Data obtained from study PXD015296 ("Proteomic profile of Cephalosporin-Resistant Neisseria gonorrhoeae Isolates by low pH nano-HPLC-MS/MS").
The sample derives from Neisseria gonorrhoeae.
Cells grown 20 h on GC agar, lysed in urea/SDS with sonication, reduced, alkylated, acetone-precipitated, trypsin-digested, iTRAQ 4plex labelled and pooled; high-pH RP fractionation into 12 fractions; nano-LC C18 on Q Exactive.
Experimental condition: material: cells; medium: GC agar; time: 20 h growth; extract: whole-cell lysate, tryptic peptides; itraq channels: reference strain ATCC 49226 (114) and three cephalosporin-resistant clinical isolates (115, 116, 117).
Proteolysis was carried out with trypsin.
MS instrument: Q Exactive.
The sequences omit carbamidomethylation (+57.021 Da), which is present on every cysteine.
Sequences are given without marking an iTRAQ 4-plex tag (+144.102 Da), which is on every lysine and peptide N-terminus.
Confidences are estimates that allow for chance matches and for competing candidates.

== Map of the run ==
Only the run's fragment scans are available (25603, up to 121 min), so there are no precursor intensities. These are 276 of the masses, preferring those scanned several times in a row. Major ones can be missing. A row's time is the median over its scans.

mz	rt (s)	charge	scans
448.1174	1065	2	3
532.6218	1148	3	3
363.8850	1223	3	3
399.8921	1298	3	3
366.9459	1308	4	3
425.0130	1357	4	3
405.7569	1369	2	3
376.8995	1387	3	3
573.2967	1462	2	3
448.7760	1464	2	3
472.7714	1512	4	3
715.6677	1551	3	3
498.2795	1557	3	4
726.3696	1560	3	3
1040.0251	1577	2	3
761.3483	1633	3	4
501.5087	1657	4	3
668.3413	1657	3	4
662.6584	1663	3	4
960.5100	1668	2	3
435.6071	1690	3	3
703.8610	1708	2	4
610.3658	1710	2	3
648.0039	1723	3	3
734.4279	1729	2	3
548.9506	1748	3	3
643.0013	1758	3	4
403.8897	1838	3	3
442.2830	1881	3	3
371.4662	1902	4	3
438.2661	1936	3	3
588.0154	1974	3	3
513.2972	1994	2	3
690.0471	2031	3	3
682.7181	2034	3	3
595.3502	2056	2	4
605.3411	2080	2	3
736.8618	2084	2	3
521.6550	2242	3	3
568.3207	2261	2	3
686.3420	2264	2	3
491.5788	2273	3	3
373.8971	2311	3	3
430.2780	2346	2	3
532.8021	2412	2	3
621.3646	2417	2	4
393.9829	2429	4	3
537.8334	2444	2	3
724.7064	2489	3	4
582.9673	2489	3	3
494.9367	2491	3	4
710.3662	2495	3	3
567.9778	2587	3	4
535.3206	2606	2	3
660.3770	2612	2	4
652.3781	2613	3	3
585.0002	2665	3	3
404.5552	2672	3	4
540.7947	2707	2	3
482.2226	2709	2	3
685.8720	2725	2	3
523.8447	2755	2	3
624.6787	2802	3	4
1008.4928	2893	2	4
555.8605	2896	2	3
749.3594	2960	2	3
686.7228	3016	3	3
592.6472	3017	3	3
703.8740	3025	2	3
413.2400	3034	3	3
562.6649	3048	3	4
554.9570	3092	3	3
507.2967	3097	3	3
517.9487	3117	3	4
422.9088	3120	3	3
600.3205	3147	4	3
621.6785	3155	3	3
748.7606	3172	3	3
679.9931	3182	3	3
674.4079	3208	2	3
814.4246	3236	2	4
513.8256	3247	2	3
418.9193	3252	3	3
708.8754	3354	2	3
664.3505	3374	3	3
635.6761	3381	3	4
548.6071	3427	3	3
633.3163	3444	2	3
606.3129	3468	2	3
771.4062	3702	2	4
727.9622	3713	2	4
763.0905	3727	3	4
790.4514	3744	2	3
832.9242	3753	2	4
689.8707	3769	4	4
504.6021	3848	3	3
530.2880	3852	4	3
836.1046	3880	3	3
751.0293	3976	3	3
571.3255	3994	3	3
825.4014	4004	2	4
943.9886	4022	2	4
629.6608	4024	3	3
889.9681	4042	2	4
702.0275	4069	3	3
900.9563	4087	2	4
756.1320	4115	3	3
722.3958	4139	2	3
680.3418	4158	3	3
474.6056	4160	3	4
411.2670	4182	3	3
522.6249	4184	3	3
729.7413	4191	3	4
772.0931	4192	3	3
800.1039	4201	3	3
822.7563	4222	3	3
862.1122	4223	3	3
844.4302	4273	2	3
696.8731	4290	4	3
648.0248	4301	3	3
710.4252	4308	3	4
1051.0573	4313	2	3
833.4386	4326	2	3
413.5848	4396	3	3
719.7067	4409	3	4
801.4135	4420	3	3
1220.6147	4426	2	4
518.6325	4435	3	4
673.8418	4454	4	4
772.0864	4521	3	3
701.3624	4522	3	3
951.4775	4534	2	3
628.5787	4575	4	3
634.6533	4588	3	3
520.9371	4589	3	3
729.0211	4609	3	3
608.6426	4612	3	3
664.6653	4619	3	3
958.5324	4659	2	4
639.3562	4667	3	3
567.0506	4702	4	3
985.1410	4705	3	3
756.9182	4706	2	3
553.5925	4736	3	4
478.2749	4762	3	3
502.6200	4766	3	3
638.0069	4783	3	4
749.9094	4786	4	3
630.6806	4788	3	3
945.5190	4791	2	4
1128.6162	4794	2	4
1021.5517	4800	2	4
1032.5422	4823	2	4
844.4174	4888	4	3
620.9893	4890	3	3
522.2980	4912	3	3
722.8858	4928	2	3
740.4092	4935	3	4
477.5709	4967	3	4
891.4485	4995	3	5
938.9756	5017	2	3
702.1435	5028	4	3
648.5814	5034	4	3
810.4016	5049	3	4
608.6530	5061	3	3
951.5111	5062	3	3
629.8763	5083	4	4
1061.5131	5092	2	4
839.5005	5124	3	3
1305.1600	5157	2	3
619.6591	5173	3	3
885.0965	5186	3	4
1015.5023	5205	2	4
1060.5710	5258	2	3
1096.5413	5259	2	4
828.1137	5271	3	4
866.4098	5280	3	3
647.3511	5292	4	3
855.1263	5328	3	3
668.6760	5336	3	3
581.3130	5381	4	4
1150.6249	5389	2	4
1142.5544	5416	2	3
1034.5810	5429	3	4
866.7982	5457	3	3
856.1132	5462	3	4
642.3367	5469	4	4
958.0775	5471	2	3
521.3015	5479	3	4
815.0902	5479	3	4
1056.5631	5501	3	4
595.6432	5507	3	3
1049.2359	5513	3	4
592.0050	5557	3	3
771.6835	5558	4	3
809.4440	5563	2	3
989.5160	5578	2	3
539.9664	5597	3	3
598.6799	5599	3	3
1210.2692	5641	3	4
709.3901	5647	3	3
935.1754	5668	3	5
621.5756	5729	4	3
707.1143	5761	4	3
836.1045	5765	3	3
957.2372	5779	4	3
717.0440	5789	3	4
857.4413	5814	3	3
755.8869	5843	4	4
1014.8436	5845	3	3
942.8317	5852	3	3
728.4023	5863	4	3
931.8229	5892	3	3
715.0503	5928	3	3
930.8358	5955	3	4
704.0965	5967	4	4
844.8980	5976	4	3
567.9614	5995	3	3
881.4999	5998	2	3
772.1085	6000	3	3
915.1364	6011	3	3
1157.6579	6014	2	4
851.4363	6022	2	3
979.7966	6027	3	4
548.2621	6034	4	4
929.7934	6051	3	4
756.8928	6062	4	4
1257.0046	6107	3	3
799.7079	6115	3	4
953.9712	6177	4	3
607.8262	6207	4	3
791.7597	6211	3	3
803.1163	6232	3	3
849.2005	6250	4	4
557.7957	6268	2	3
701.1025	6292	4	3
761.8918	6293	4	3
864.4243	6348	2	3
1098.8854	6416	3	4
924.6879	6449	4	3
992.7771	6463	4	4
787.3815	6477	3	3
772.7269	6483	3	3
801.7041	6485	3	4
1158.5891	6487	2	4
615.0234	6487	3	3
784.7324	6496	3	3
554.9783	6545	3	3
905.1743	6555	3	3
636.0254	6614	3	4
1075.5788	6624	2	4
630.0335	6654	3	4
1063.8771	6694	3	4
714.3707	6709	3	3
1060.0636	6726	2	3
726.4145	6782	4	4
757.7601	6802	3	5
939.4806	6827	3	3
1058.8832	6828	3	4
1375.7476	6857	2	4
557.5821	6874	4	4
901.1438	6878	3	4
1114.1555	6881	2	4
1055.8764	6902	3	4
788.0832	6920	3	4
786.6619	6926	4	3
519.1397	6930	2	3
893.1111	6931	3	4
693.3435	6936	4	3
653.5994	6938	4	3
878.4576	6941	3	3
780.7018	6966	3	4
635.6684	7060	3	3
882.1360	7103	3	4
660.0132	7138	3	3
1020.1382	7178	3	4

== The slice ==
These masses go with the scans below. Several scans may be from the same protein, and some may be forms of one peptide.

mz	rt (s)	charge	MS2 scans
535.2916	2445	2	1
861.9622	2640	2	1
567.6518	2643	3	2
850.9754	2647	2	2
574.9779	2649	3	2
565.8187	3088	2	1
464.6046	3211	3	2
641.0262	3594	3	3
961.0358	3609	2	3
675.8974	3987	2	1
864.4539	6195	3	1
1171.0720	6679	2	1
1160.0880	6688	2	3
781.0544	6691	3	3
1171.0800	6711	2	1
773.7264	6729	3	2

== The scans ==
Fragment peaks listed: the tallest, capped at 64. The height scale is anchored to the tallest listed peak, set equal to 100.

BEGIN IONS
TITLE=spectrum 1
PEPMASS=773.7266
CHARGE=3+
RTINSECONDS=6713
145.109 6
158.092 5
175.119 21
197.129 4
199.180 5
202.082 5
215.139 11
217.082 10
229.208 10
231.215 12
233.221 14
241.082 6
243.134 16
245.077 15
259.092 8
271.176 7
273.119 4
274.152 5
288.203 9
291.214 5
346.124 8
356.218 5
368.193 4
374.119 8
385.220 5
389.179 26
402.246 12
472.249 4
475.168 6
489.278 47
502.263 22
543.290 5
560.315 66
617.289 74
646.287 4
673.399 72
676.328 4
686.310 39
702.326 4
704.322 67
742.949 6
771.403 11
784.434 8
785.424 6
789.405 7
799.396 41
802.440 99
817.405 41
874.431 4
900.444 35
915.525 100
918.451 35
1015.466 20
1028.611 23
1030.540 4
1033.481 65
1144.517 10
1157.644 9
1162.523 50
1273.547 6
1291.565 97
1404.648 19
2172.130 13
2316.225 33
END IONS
Ions assigned:
175.119,y1+ +R
288.203,y2+ +L
402.246,y3+ +N
489.278,y4+ +S
560.315,y5+ +A
673.399,y6+ +L
802.440,y7+ +E
915.525,y8+ +I
1028.611,y9+ +I
1157.644,y10+ +E
274.152,b1+ +E
389.179,b2+ +D
502.263,b3+ +L
617.289,b4+ +D
704.322,b5+ +S
817.405,b6+ +L
918.451,b7+ +T
1033.481,b8+ +D
1162.523,b9+ +E
1291.565,b10+ +E
1404.648,b11+ +I
158.092,y1-NH3+
271.176,y2-NH3+
385.220,y3-NH3+
472.249,y4-NH3+
543.290,y5-NH3+
784.434,y7-H2O+
686.310,b5-H2O+
799.396,b6-H2O+
900.444,b7-H2O+
1015.466,b8-H2O+
1144.517,b9-H2O+
1273.547,b10-H2O+
676.328,a5+
197.129,internal LT-H2O
202.082,internal SN
215.139,internal LT
217.082,internal TD
241.082,internal EE-H2O
243.134,internal EI
245.077,internal DE
259.092,internal EE
273.119,internal ASN
346.124,internal TDE
356.218,internal EII
374.119,internal DEE
475.168,internal TDEE
145.109,intact tag
Proposed sequence: EDLDSLTDEEIIELASNLR (confidence 99%)
Source protein: DNA-directed RNA polymerase subunit beta (rpoB, Q5F5R5)

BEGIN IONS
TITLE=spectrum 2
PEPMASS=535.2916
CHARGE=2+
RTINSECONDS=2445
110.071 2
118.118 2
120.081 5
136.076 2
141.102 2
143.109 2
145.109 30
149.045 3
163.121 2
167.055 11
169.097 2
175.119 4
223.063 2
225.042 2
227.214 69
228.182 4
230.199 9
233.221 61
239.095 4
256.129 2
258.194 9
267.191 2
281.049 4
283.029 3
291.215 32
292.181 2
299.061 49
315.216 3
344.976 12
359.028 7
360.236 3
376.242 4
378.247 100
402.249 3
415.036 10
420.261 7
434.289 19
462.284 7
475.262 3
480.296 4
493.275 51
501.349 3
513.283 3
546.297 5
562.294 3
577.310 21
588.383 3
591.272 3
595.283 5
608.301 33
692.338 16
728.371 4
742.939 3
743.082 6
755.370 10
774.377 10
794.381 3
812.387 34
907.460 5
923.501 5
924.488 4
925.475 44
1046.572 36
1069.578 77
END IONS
Ions assigned:
291.215,y1+ +K
378.247,y2+ +S
493.275,y3+ +D
608.301,y4+ +N(+0.98)
755.370,y5+ +F
812.387,y6+ +G
258.194,b1+ +L
315.216,b2+ +G
462.284,b3+ +F
577.310,b4+ +N(+0.98)
692.338,b5+ +D
360.236,y2-H2O+
475.262,y3-H2O+
591.272,y4-NH3+
794.381,y6-H2O+
230.199,a1+
434.289,a3+
1069.578,precursor+
120.081,Imm-F
145.109,intact tag
Proposed sequence: LGFN(+0.98)DSK (confidence 99%)
Source protein: DNA-directed RNA polymerase subunit beta (rpoB, Q5F5R5)

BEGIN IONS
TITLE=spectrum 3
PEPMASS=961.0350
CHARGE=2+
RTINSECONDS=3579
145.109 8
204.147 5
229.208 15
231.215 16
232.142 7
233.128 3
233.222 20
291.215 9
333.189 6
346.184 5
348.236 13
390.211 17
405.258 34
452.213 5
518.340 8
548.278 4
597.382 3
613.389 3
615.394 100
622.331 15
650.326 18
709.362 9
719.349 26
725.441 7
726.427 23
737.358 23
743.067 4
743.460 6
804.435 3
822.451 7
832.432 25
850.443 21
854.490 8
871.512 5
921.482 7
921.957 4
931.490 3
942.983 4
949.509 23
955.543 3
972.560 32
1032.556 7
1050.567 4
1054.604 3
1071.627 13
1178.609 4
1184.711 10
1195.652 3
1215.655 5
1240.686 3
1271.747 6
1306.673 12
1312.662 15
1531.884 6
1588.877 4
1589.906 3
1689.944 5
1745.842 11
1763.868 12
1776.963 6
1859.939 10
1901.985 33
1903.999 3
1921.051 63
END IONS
Ions assigned:
291.215,y1+ +K
348.236,y2+ +G
405.258,y3+ +G
518.340,y4+ +L
615.394,y5+ +P
743.460,y6+ +Q
871.512,y7+ +Q
972.560,y8+ +T
1071.627,y9+ +V
1184.711,y10+ +L
1271.747,y11+ +S
1588.877,y14+ +GPY
1689.944,y15+ +T
232.142,b1+ +S
333.189,b2+ +T
390.211,b3+ +G
650.326,b5+ +PY
737.358,b6+ +S
850.443,b7+ +L
949.509,b8+ +V
1050.567,b9+ +T
1178.609,b10+ +Q
1306.673,b11+ +Q
726.427,y6-NH3+
854.490,y7-NH3+
955.543,y8-NH3+
1054.604,y9-NH3+
719.349,b6-H2O+
832.432,b7-H2O+
1032.556,b9-H2O+
204.147,a1+
622.331,a5+
709.362,a6+
822.451,a7+
145.109,intact tag
Proposed sequence: STGPYSLVTQQPLGGK (confidence 99%)
Source protein: DNA-directed RNA polymerase subunit beta (rpoB, Q5F5R5)

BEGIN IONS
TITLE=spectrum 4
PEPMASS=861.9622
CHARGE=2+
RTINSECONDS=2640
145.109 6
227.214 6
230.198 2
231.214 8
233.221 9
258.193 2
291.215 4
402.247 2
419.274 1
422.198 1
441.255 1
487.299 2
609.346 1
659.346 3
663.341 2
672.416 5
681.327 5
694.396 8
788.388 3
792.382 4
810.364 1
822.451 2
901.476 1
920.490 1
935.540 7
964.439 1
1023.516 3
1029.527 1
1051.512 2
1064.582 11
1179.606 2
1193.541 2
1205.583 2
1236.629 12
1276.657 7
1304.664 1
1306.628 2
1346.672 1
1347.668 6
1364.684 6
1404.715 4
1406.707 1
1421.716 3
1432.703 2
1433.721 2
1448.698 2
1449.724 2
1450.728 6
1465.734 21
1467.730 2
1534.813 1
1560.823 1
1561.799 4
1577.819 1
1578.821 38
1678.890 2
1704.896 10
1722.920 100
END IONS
Ions assigned: no ion series assigned
Proposed sequence: no reliable match

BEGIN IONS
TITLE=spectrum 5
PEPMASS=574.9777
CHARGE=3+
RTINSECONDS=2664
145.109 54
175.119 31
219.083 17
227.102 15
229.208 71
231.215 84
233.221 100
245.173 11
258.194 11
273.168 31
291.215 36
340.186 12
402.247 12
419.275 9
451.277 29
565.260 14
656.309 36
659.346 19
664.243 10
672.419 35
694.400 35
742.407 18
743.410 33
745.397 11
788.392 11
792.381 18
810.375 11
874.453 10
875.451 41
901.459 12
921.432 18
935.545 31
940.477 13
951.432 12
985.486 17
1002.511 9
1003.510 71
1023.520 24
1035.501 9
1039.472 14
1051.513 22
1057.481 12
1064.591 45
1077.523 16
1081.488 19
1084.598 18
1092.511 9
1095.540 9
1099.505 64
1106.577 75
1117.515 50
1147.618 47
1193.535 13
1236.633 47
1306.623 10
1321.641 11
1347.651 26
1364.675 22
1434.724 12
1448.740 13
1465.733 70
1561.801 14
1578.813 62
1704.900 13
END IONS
Ions assigned: no ion series assigned
Proposed sequence: not identified

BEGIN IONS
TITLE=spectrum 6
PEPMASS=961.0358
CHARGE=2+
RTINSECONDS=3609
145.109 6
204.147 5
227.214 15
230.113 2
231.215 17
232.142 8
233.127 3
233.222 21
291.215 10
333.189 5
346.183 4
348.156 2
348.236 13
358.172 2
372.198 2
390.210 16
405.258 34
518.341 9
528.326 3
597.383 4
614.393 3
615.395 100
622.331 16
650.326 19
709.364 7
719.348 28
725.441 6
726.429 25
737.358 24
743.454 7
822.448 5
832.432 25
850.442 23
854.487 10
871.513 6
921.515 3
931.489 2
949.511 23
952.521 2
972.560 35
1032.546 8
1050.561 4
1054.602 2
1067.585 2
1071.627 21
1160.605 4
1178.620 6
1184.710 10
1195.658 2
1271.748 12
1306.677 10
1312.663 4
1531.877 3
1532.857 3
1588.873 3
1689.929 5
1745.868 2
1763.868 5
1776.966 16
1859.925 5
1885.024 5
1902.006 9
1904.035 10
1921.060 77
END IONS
The same precursor as scan 3. Recurring here: that scan's y6+, y7+, y8+, y9+, y10+, y11+, y14+ and y15+.
Ions assigned:
291.215,y1+ +K
348.236,y2+ +G
405.258,y3+ +G
518.341,y4+ +L
615.395,y5+ +P
743.454,y6+ +Q
871.513,y7+ +Q
972.560,y8+ +T
1071.627,y9+ +V
1184.710,y10+ +L
1271.748,y11+ +S
1588.873,y14+ +GPY
1689.929,y15+ +T
232.142,b1+ +S
333.189,b2+ +T
390.210,b3+ +G
650.326,b5+ +PY
737.358,b6+ +S
850.442,b7+ +L
949.511,b8+ +V
1050.561,b9+ +T
1178.620,b10+ +Q
1306.677,b11+ +Q
726.429,y6-NH3+
854.487,y7-NH3+
1054.602,y9-NH3+
372.198,b3-H2O+
719.348,b6-H2O+
832.432,b7-H2O+
1032.546,b9-H2O+
1160.605,b10-H2O+
204.147,a1+
622.331,a5+
709.364,a6+
822.448,a7+
921.515,a8+
952.521,precursor-NH3++
1921.060,precursor+
230.113,internal TQ
348.156,internal PYS
358.172,internal TQQ
145.109,intact tag
Proposed sequence: STGPYSLVTQQPLGGK (confidence 99%)
Source protein: DNA-directed RNA polymerase subunit beta (rpoB, Q5F5R5)

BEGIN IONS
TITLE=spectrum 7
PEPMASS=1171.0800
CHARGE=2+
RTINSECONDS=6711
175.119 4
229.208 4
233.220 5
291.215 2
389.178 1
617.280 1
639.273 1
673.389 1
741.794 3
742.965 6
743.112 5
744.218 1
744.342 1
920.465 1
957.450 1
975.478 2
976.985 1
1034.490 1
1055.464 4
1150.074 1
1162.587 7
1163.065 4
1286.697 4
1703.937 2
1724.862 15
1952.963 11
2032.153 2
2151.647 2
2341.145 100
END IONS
Ions assigned:
175.119,y1+ +R
673.389,y6+
1286.697,y11+
1724.862,y15+
920.465,y16++ +D
1952.963,y17+ +L
976.985,y17++
1034.490,y18++ +D
389.178,b2+ +ED
617.280,b4+ +LD
1055.464,b8+
1162.587,precursor-NH3++
2341.145,precursor+
Proposed sequence: EDLDSLTDEEIIELASNLR + a sodium ion in place of a proton (+21.982 Da) (site open) (confidence 40%)
Source protein: DNA-directed RNA polymerase subunit beta (rpoB, Q5F5R5), if the peptide is right

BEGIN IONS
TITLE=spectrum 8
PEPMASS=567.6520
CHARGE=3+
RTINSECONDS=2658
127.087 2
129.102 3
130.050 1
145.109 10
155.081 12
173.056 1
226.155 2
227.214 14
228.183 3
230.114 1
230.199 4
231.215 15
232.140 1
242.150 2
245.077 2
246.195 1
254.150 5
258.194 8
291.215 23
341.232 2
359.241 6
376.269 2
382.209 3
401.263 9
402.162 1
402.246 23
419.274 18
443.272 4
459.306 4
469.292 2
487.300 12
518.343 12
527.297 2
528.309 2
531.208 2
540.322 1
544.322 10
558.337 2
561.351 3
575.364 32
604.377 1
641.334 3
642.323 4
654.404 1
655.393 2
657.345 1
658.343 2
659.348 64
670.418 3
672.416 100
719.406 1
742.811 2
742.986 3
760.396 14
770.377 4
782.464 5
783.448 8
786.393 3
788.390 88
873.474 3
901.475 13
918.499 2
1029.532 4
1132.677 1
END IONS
Ions assigned:
291.215,y1+ +K
419.274,y2+ +Q
518.343,y3+ +V
575.364,y4+ +G
672.416,y5+ +P
258.194,b1+ +L
359.241,b2+ +T
487.300,b3+ +Q
544.322,b4+ +G
659.348,b5+ +D
788.390,b6+ +E
901.475,b7+ +L
1029.532,b8+ +Q
401.263,y2-H2O+
402.246,y2-NH3+
558.337,y4-NH3+
655.393,y5-NH3+
783.448,y6-NH3+
341.232,b2-H2O+
469.292,b3-H2O+
527.297,b4-NH3+
641.334,b5-H2O+
642.323,b5-NH3+
770.377,b6-H2O+
230.199,a1+
459.306,a3+
760.396,a6+
873.474,a7+
127.087,internal PG-CO
155.081,internal PG
173.056,internal GD
230.114,internal TQ
242.150,internal LQ
245.077,internal DE
254.150,internal PGV
382.209,internal QPGV
402.162,internal TQGD
145.109,intact tag
Proposed sequence: LTQGDELQPGVQK (confidence 99%)
Source protein: DNA-directed RNA polymerase subunit beta (rpoB, Q5F5R5)

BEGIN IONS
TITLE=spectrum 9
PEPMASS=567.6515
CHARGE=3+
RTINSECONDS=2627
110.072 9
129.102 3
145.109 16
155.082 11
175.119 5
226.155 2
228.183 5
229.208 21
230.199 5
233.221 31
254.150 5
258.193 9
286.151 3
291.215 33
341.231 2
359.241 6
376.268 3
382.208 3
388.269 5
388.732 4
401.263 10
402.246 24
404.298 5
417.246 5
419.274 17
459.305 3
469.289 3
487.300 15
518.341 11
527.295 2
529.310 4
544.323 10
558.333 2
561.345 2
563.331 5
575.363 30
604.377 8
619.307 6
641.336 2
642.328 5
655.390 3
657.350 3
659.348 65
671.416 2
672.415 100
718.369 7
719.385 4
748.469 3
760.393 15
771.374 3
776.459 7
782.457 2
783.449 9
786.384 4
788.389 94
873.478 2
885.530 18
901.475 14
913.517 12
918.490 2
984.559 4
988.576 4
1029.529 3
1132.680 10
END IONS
Same precursor as scan 8. Recurring here: that scan's b6+, b7+, b8+, y1+, y2+, y3+, y4+ and y5+.
Ions assigned:
291.215,y1+ +K
419.274,y2+ +Q
518.341,y3+ +V
575.363,y4+ +G
672.415,y5+ +P
258.193,b1+ +L
359.241,b2+ +T
487.300,b3+ +Q
544.323,b4+ +G
659.348,b5+ +D
788.389,b6+ +E
901.475,b7+ +L
1029.529,b8+ +Q
401.263,y2-H2O+
402.246,y2-NH3+
558.333,y4-NH3+
655.390,y5-NH3+
783.449,y6-NH3+
341.231,b2-H2O+
469.289,b3-H2O+
527.295,b4-NH3+
641.336,b5-H2O+
230.199,a1+
459.305,a3+
760.393,a6+
873.478,a7+
155.082,internal PG
254.150,internal PGV
382.208,internal QPGV
145.109,intact tag
Proposed sequence: LTQGDELQPGVQK (confidence 99%)
Source protein: DNA-directed RNA polymerase subunit beta (rpoB, Q5F5R5)
Probably mixed in: KVMEHAVSDLER (3+), giving y1+ 175.119, y3+ 417.246, y5+ 619.307, y6+ 718.369, b4+ 776.459, b5+ 913.517, b6+ 984.559

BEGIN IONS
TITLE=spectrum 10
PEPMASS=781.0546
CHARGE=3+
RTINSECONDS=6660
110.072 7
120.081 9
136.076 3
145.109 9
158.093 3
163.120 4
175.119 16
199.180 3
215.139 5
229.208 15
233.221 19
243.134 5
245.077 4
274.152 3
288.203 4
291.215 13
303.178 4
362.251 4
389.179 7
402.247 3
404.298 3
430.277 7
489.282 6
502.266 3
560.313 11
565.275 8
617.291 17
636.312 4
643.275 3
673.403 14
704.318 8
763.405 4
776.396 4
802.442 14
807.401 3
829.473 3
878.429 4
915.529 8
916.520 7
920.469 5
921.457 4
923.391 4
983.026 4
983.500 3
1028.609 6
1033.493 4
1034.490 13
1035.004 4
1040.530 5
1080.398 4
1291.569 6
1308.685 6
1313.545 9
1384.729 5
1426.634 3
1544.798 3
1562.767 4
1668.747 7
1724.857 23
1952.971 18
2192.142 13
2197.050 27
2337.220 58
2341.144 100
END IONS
Compared with scan 1, this peptide measures about 21.98 Da heavier. Recurring here: scan 1's y2+, y3+, y4+, y5+, y6+, y7+, y8+ and y9+. Moved by the same mass: scan 1's b10+ to 1313.545, b11+ to 1426.634.
Ions assigned:
175.119,y1+ +R
288.203,y2+ +L
402.247,y3+ +N
489.282,y4+ +S
560.313,y5+ +A
673.403,y6+ +L
802.442,y7+ +E
915.529,y8+ +I
1028.609,y9+ +I
1308.685,y11+ +E(+21.98)E
1724.857,y15+
920.469,y16++ +D
1952.971,y17+ +L
1034.490,y18++ +D
274.152,b1+ +E
389.179,b2+ +D
502.266,b3+ +L
617.291,b4+ +D
704.318,b5+ +S
1033.493,b8+ +LTD
1313.545,b10+ +E(+21.98)E
1426.634,b11+ +I
1668.747,b13+ +IE
158.093,y1-NH3+
2341.144,precursor+
145.109,intact tag
Proposed sequence: EDLDSLTDEEIIELASNLR, carrying a sodium ion in place of a proton (+21.982 Da) at an undetermined site (confidence 90%)
Source protein: DNA-directed RNA polymerase subunit beta (rpoB, Q5F5R5)

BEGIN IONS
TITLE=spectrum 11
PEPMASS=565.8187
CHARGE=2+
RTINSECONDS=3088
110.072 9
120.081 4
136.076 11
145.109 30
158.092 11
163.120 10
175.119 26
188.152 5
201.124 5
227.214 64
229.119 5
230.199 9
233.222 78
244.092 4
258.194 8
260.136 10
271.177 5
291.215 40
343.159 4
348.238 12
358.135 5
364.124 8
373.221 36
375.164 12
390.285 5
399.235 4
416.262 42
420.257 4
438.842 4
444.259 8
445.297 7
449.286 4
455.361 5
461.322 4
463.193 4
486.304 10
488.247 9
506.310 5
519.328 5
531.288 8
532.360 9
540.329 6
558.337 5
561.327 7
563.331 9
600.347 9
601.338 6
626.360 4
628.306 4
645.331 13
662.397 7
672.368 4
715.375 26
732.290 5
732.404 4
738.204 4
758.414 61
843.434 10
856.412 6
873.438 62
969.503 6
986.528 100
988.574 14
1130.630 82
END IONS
Ions assigned:
175.119,y1+ +R
416.262,y3+ +QL
531.288,y4+ +D
645.331,y5+ +N
758.414,y6+ +L
873.438,y7+ +D
258.194,b1+ +L
373.221,b2+ +D
486.304,b3+ +L
600.347,b4+ +N
715.375,b5+ +D
843.434,b6+ +Q
158.092,y1-NH3+
271.177,y2-NH3+
399.235,y3-NH3+
628.306,y5-NH3+
856.412,y7-NH3+
230.199,a1+
1130.630,precursor+
343.159,internal DLN
358.135,internal NDQ
145.109,intact tag
Proposed sequence: LDLNDQLR (confidence 99%)
Source protein: DNA-directed RNA polymerase subunit beta (rpoB, Q5F5R5)

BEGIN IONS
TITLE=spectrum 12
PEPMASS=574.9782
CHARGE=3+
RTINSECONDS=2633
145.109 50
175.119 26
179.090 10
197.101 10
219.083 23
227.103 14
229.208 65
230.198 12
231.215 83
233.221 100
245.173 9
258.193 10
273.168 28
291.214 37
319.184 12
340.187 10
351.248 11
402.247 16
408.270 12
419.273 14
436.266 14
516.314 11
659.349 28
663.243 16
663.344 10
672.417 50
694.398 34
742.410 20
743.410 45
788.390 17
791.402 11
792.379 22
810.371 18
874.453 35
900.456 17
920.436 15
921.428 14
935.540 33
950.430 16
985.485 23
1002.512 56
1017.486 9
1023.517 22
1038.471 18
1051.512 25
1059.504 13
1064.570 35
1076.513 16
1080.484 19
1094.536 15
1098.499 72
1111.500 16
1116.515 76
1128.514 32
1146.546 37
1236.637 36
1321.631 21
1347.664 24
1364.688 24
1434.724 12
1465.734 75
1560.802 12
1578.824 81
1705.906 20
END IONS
Against scan 8, the neutral mass is about 21.98 Da heavier. Shared peaks include scan 8's b1+, b5+, y1+, y2+ and y5+. Moved by the same mass: scan 8's b6+ to 810.371, b8+ to 1051.512.
Ions assigned:
291.214,y1+ +K
419.273,y2+ +Q
672.417,y5+ +PGV
1236.637,y10+
1364.688,y11+ +Q
1465.734,y12+ +T
258.193,b1+ +L
659.349,b5+
810.371,b6+ +E(+21.98)
1051.512,b8+ +LQ
402.247,y2-NH3+
1347.664,y11-NH3+
230.198,a1+
1023.517,a8+
145.109,intact tag
Proposed sequence: LTQGDELQPGVQK and a sodium ion in place of a proton (+21.982 Da), position not fixed by the fragments (confidence 90%)
Source protein: DNA-directed RNA polymerase subunit beta (rpoB, Q5F5R5)

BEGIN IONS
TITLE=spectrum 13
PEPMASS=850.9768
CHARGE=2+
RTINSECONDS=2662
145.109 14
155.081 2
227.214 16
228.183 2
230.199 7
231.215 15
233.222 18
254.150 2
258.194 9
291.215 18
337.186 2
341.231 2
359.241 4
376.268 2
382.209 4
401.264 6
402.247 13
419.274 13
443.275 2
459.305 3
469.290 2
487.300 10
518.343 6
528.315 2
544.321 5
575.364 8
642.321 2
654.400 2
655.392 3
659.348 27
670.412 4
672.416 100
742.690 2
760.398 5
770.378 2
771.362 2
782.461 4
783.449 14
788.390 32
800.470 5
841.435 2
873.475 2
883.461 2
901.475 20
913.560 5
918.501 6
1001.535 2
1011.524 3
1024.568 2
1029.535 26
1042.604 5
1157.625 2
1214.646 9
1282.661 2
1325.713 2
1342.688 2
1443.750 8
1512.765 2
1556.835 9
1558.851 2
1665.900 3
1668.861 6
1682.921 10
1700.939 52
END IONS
The same neutral mass as scan 8, at another charge and at about the same time. Shared peaks include scan 8's b6+, b7+, b8+, y1+, y2+, y3+, y4+ and y5+.
Ions assigned:
291.215,y1+ +K
419.274,y2+ +Q
518.343,y3+ +V
575.364,y4+ +G
672.416,y5+ +P
800.470,y6+ +Q
913.560,y7+ +L
1042.604,y8+ +E
1157.625,y9+ +D
1214.646,y10+ +G
1443.750,y12+ +TQ
258.194,b1+ +L
359.241,b2+ +T
487.300,b3+ +Q
544.321,b4+ +G
659.348,b5+ +D
788.390,b6+ +E
901.475,b7+ +L
1029.535,b8+ +Q
401.264,y2-H2O+
402.247,y2-NH3+
655.392,y5-NH3+
783.449,y6-NH3+
341.231,b2-H2O+
469.290,b3-H2O+
642.321,b5-NH3+
770.378,b6-H2O+
771.362,b6-NH3+
883.461,b7-H2O+
1011.524,b8-H2O+
230.199,a1+
459.305,a3+
760.398,a6+
873.475,a7+
1001.535,a8+
1700.939,precursor+
155.081,internal PG
254.150,internal PGV
382.209,internal QPGV
145.109,intact tag
Proposed sequence: LTQGDELQPGVQK (confidence 99%)
Source protein: DNA-directed RNA polymerase subunit beta (rpoB, Q5F5R5)

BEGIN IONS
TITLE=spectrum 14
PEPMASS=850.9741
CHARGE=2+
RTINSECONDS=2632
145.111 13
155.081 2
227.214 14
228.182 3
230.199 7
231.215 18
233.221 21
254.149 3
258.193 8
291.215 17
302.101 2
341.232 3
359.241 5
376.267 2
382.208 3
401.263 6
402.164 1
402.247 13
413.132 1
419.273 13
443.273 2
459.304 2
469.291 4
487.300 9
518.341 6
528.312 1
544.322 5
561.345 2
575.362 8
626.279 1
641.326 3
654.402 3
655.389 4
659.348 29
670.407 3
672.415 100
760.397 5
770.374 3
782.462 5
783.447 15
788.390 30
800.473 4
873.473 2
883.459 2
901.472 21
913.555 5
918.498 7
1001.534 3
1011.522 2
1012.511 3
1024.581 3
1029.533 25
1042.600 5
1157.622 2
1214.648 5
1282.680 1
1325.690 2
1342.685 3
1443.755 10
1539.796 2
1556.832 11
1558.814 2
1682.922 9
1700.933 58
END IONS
The same neutral mass as scan 8, at another charge and at about the same time. Recurring here: that scan's b6+, b7+, b8+, y1+, y2+, y3+, y4+ and y5+.
Ions assigned:
291.215,y1+ +K
419.273,y2+ +Q
518.341,y3+ +V
575.362,y4+ +G
672.415,y5+ +P
800.473,y6+ +Q
913.555,y7+ +L
1042.600,y8+ +E
1157.622,y9+ +D
1214.648,y10+ +G
1443.755,y12+ +TQ
258.193,b1+ +L
359.241,b2+ +T
487.300,b3+ +Q
544.322,b4+ +G
659.348,b5+ +D
788.390,b6+ +E
901.472,b7+ +L
1029.533,b8+ +Q
1282.680,b11+ +PGV
401.263,y2-H2O+
402.247,y2-NH3+
655.389,y5-NH3+
783.447,y6-NH3+
1024.581,y8-H2O+
1325.690,y11-NH3+
341.232,b2-H2O+
469.291,b3-H2O+
770.374,b6-H2O+
883.459,b7-H2O+
1011.522,b8-H2O+
1012.511,b8-NH3+
230.199,a1+
459.304,a3+
760.397,a6+
873.473,a7+
1001.534,a8+
1700.933,precursor+
155.081,internal PG
254.149,internal PGV
382.208,internal QPGV
402.164,internal TQGD
Proposed sequence: LTQGDELQPGVQK (confidence 99%)
Source protein: DNA-directed RNA polymerase subunit beta (rpoB, Q5F5R5)

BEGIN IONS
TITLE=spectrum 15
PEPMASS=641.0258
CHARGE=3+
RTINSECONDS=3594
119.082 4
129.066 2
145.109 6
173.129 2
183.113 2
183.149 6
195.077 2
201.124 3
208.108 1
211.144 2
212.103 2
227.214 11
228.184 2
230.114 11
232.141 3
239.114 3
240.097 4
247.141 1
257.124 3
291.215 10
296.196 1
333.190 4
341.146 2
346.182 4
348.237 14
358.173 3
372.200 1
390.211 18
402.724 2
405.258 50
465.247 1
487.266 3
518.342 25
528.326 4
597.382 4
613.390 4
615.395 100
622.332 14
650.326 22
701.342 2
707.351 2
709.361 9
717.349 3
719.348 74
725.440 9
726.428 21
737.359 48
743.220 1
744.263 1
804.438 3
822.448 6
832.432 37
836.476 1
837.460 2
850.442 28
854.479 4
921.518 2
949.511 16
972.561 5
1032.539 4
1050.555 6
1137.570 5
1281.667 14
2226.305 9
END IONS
The same neutral mass as scan 3, at another charge and at about the same time. Recurring here: that scan's b8+, b9+, y1+, y2+, y3+, y4+, y5+ and y8+.
Ions assigned:
291.215,y1+ +K
348.237,y2+ +G
405.258,y3+ +G
518.342,y4+ +L
615.395,y5+ +P
972.561,y8+ +TQQ
232.141,b1+ +S
333.190,b2+ +T
390.211,b3+ +G
487.266,b4+ +P
650.326,b5+ +Y
737.359,b6+ +S
850.442,b7+ +L
949.511,b8+ +V
1050.555,b9+ +T
726.428,y6-NH3+
854.479,y7-NH3+
372.200,b3-H2O+
719.348,b6-H2O+
832.432,b7-H2O+
1032.539,b9-H2O+
622.332,a5+
709.361,a6+
822.448,a7+
921.518,a8+
173.129,internal SL-CO
183.113,internal SL-H2O
183.149,internal PL-CO
201.124,internal SL
211.144,internal PL
212.103,internal TQ-H2O
230.114,internal TQ
257.124,internal QQ
358.173,internal TQQ
145.109,intact tag
Proposed sequence: STGPYSLVTQQPLGGK (confidence 99%)
Source protein: DNA-directed RNA polymerase subunit beta (rpoB, Q5F5R5)

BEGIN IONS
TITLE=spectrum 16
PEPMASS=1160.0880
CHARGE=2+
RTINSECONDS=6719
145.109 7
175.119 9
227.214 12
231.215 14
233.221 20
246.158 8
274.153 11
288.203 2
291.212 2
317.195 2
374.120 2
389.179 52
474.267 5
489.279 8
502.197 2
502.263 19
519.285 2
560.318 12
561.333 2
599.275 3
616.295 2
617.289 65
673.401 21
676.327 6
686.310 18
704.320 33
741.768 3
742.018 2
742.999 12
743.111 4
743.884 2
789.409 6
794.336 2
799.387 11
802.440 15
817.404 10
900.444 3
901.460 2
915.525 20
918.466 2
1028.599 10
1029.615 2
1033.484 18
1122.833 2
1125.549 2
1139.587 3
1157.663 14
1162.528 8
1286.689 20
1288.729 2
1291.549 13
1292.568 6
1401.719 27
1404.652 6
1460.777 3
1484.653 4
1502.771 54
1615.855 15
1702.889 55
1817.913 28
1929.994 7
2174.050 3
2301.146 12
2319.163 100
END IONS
Same neutral mass as scan 1, in a different charge state and at about the same time. Shared peaks include that scan's y2+, y4+, y5+, y6+, y7+, y8+, y9+ and y10+.
Ions assigned:
175.119,y1+ +R
288.203,y2+ +L
489.279,y4+ +SN
560.318,y5+ +A
673.401,y6+ +L
802.440,y7+ +E
915.525,y8+ +I
1028.599,y9+ +I
1157.663,y10+ +E
1286.689,y11+ +E
1401.719,y12+ +D
1502.771,y13+ +T
1615.855,y14+ +L
1702.889,y15+ +S
1817.913,y16+ +D
274.153,b1+ +E
389.179,b2+ +D
502.263,b3+ +L
617.289,b4+ +D
704.320,b5+ +S
817.404,b6+ +L
918.466,b7+ +T
1033.484,b8+ +D
1162.528,b9+ +E
1404.652,b11+ +EI
599.275,b4-H2O+
686.310,b5-H2O+
799.387,b6-H2O+
900.444,b7-H2O+
246.158,a1+
474.267,a3+
676.327,a5+
789.409,a6+
2319.163,precursor+
374.120,internal DEE
145.109,intact tag
Proposed sequence: EDLDSLTDEEIIELASNLR (confidence 99%)
Source protein: DNA-directed RNA polymerase subunit beta (rpoB, Q5F5R5)

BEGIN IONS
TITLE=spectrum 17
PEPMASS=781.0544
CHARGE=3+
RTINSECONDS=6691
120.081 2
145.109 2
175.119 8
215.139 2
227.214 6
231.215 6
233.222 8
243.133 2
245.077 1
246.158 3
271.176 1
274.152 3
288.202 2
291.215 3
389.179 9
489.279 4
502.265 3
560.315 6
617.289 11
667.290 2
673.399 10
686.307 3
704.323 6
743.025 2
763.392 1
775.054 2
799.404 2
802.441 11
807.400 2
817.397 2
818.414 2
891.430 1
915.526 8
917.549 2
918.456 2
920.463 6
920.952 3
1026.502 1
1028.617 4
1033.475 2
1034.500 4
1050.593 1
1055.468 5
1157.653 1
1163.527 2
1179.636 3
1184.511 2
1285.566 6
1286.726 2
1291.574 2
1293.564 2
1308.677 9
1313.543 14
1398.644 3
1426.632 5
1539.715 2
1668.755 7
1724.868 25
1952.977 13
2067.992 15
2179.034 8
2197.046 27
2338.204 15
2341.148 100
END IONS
The same precursor as scan 10. Recurring here: that scan's y6+, y7+, y8+, y9+, y11+, y15+, y17+ and y18++.
Ions assigned:
175.119,y1+ +R
288.202,y2+ +L
489.279,y4+ +SN
560.315,y5+ +A
673.399,y6+ +L
802.441,y7+ +E
915.526,y8+ +I
1028.617,y9+ +I
1157.653,y10+ +E
1308.677,y11+ +E(+21.98)
1724.868,y15+
1952.977,y17+ +LD
2067.992,y18+ +D
1034.500,y18++
274.152,b1+ +E
389.179,b2+ +D
502.265,b3+ +L
617.289,b4+ +D
704.323,b5+ +S
918.456,b7+ +LT
1033.475,b8+ +D
1184.511,b9+ +E(+21.98)
1313.543,b10+ +E
1426.632,b11+ +I
1539.715,b12+ +I
1668.755,b13+ +E
271.176,y2-NH3+
686.307,b5-H2O+
246.158,a1+
1398.644,a11+
775.054,precursor-H2O+++
2341.148,precursor+
215.139,internal LT
243.133,internal EI
145.109,intact tag
Proposed sequence: EDLDSLTDEEIIELASNLR, carrying a sodium ion in place of a proton (+21.982 Da) at an undetermined site (confidence 90%)
Source protein: DNA-directed RNA polymerase subunit beta (rpoB, Q5F5R5)

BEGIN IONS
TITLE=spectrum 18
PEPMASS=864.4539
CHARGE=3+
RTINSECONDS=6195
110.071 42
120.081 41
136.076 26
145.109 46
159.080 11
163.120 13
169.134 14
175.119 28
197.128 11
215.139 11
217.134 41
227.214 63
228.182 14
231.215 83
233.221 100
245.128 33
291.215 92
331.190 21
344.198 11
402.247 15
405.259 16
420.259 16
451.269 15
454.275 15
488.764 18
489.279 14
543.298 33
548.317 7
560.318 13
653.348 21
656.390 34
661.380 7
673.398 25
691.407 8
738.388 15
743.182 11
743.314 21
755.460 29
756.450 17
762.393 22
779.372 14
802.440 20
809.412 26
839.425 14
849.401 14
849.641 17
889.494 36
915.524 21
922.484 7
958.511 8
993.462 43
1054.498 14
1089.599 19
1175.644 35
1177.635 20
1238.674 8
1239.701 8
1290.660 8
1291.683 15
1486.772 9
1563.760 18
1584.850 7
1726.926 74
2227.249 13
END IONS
Compared with scan 16, the neutral mass is about 272.18 Da heavier. Recurring here: scan 16's y1+, y4+, y5+, y6+, y7+ and y8+. Shifted by that mass: that scan's b6+ to 1089.599 (b7+ here).
Ions assigned:
175.119,y1+ +R
402.247,y3+ +NL
489.279,y4+ +S
560.318,y5+ +A
673.398,y6+ +L
802.440,y7+ +E
915.524,y8+ +I
661.380,b3+ +KED
331.190,b3++
889.494,b5+ +LD
488.764,b6++ +S
1089.599,b7+ +L
653.348,b9++ +TD
1563.760,b11+ +EE
543.298,y5-NH3+
756.450,b4-H2O+
958.511,b6-H2O+
145.109,intact tag
Proposed sequence: KEDLDSLTDEEIIELASNLR (confidence 90%)
Source protein: DNA-directed RNA polymerase subunit beta (rpoB, Q5F5R5)

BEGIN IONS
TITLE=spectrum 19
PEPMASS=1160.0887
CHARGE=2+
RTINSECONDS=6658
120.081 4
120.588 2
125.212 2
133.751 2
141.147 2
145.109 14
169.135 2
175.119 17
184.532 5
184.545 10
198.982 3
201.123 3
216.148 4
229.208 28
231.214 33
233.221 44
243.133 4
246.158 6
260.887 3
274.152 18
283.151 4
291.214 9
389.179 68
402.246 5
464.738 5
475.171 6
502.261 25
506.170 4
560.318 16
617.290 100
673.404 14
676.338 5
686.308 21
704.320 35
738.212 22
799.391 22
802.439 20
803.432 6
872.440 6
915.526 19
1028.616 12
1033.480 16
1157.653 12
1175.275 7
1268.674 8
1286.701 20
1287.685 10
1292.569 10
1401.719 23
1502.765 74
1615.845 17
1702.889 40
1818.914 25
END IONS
Same precursor as scan 16. Shared peaks include that scan's y8+, y9+, y10+, y11+, y12+, y13+, y14+ and y15+.
Ions assigned:
175.119,y1+ +R
402.246,y3+ +NL
560.318,y5+ +AS
673.404,y6+ +L
802.439,y7+ +E
915.526,y8+ +I
1028.616,y9+ +I
1157.653,y10+ +E
1286.701,y11+ +E
1401.719,y12+ +D
1502.765,y13+ +T
1615.845,y14+ +L
1702.889,y15+ +S
274.152,b1+ +E
389.179,b2+ +D
502.261,b3+ +L
617.290,b4+ +D
704.320,b5+ +S
1033.480,b8+ +LTD
1268.674,y11-H2O+
686.308,b5-H2O+
799.391,b6-H2O+
246.158,a1+
201.123,internal SL
243.133,internal EI
475.171,internal TDEE
145.109,intact tag
Proposed sequence: EDLDSLTDEEIIELASNLR (confidence 99%)
Source protein: DNA-directed RNA polymerase subunit beta (rpoB, Q5F5R5)

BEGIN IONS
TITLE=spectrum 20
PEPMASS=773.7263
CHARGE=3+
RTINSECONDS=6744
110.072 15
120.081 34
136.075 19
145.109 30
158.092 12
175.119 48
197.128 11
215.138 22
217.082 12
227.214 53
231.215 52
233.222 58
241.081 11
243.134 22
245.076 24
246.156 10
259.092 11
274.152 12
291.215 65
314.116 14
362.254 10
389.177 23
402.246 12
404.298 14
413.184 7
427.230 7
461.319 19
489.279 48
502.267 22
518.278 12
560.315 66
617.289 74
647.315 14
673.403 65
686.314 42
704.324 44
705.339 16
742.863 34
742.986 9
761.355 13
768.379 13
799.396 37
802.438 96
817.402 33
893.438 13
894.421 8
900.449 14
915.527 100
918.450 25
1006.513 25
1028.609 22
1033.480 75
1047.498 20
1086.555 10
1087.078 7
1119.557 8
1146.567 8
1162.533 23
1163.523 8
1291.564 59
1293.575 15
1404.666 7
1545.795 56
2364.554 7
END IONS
The same precursor as scan 1. Recurring here: scan 1's y1+, y3+, y4+, y5+, y6+, y7+, y8+ and y9+.
Ions assigned:
175.119,y1+ +R
402.246,y3+ +NL
489.279,y4+ +S
560.315,y5+ +A
673.403,y6+ +L
802.438,y7+ +E
915.527,y8+ +I
1028.609,y9+ +I
274.152,b1+ +E
389.177,b2+ +D
502.267,b3+ +L
617.289,b4+ +D
704.324,b5+ +S
817.402,b6+ +L
918.450,b7+ +T
1033.480,b8+ +D
1162.533,b9+ +E
1291.564,b10+ +E
1404.666,b11+ +I
158.092,y1-NH3+
686.314,b5-H2O+
799.396,b6-H2O+
900.449,b7-H2O+
246.156,a1+
197.128,internal LT-H2O
215.138,internal LT
217.082,internal TD
241.081,internal EE-H2O
243.134,internal EI
245.076,internal DE
259.092,internal EE
145.109,intact tag
Proposed sequence: EDLDSLTDEEIIELASNLR (confidence 99%)
Source protein: DNA-directed RNA polymerase subunit beta (rpoB, Q5F5R5)

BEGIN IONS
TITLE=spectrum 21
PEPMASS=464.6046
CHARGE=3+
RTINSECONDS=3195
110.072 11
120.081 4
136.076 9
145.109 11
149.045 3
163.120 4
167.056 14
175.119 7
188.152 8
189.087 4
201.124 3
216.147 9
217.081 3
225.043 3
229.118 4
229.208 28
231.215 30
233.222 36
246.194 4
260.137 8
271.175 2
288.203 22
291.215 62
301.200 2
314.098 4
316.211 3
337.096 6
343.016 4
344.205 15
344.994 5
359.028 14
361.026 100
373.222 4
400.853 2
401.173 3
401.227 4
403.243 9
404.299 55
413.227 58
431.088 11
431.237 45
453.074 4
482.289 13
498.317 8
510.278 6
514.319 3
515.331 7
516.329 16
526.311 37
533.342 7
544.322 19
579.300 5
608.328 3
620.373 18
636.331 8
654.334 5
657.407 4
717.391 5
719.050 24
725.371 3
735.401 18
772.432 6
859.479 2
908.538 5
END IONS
Ions assigned:
291.215,y1+ +K
404.299,y2+ +L
533.342,y3+ +E
620.373,y4+ +S
735.401,y5+ +D
216.147,b1+ +A
344.205,b2+ +Q
431.237,b3+ +S
544.322,b4+ +I
657.407,b5+ +I
772.432,b6+ +D
515.331,y3-H2O+
717.391,y5-H2O+
413.227,b3-H2O+
526.311,b4-H2O+
188.152,a1+
316.211,a2+
403.243,a3+
516.329,a4+
189.087,internal SE-CO
201.124,internal SI
217.081,internal SE
229.118,internal ID
145.109,intact tag
Proposed sequence: AQSIIDSELK (confidence 99%)
Source protein: DNA-directed RNA polymerase subunit beta (rpoB, Q5F5R5)

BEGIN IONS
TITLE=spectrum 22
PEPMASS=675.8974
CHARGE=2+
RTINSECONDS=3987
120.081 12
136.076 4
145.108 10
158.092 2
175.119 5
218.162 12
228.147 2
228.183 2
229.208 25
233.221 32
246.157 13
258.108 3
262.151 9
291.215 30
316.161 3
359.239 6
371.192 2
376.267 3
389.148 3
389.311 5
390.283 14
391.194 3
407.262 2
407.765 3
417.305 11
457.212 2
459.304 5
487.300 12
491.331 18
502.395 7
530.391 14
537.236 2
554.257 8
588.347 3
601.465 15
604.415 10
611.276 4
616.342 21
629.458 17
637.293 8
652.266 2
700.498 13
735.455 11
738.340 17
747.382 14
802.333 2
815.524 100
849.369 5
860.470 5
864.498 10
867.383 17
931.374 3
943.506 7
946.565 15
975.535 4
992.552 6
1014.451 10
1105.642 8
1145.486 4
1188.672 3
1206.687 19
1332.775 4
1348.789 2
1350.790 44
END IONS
Ions assigned:
291.215,y1+ +K
390.283,y2+ +V
491.331,y3+ +T
604.415,y4+ +L
735.455,y5+ +M
864.498,y6+ +E
992.552,y7+ +Q
1105.642,y8+ +L
246.157,b1+ +T
359.239,b2+ +L
487.300,b3+ +Q
616.342,b4+ +E
747.382,b5+ +M
860.470,b6+ +L
975.535,y7-NH3+
943.506,b7-H2O+
218.162,a1+
459.304,a3+
588.347,a4+
1350.790,precursor+
371.192,internal LQE
389.148,internal QEM
145.108,intact tag
Proposed sequence: TLQEMLTVK (confidence 99%)
Source protein: DNA-directed RNA polymerase subunit beta (rpoB, Q5F5R5)

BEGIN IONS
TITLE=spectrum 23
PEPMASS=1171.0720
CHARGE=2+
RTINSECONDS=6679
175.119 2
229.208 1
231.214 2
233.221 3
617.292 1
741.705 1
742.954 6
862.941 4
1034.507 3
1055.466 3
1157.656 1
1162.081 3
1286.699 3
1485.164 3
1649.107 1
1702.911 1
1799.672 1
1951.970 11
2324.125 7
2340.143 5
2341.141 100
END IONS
Ions assigned: no ion series assigned
Proposed sequence: unknown

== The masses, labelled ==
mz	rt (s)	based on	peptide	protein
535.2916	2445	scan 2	LGFN(+0.98)DSK	rpoB
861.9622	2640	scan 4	not assigned	-
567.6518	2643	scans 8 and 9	LTQGDELQPGVQK	rpoB
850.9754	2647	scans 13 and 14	LTQGDELQPGVQK	rpoB
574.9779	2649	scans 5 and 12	LTQGDELQPGVQK, carrying a sodium ion in place of a proton (+21.982 Da) at an undetermined site	rpoB
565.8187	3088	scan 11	LDLNDQLR	rpoB
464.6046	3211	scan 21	AQSIIDSELK	rpoB
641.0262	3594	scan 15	STGPYSLVTQQPLGGK	rpoB
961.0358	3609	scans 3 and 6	STGPYSLVTQQPLGGK	rpoB
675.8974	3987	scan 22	TLQEMLTVK	rpoB
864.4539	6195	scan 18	KEDLDSLTDEEIIELASNLR	rpoB
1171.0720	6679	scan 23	not assigned	-
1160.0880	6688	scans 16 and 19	EDLDSLTDEEIIELASNLR	rpoB
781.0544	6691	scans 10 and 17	EDLDSLTDEEIIELASNLR and a sodium ion in place of a proton (+21.982 Da), position not fixed by the fragments	rpoB
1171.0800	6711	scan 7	EDLDSLTDEEIIELASNLR and a sodium ion in place of a proton (+21.982 Da), position not fixed by the fragments (only a guess)	rpoB, if the peptide is right
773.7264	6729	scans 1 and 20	EDLDSLTDEEIIELASNLR	rpoB

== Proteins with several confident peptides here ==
- Scans 1, 2, 3, 6, 8, 9, 10, 11, 12, 13, 14, 15, 16, 17, 18, 19, 20, 21 and 22: 8 peptides of DNA-directed RNA polymerase subunit beta (rpoB, Q5F5R5). These scans cover residues 972-981, 985-992, 1077-1089, 1196-1215, 1251-1257, 1297-1312 and 1336-1344 of its 1392 residues. Scan 7 may belong here too.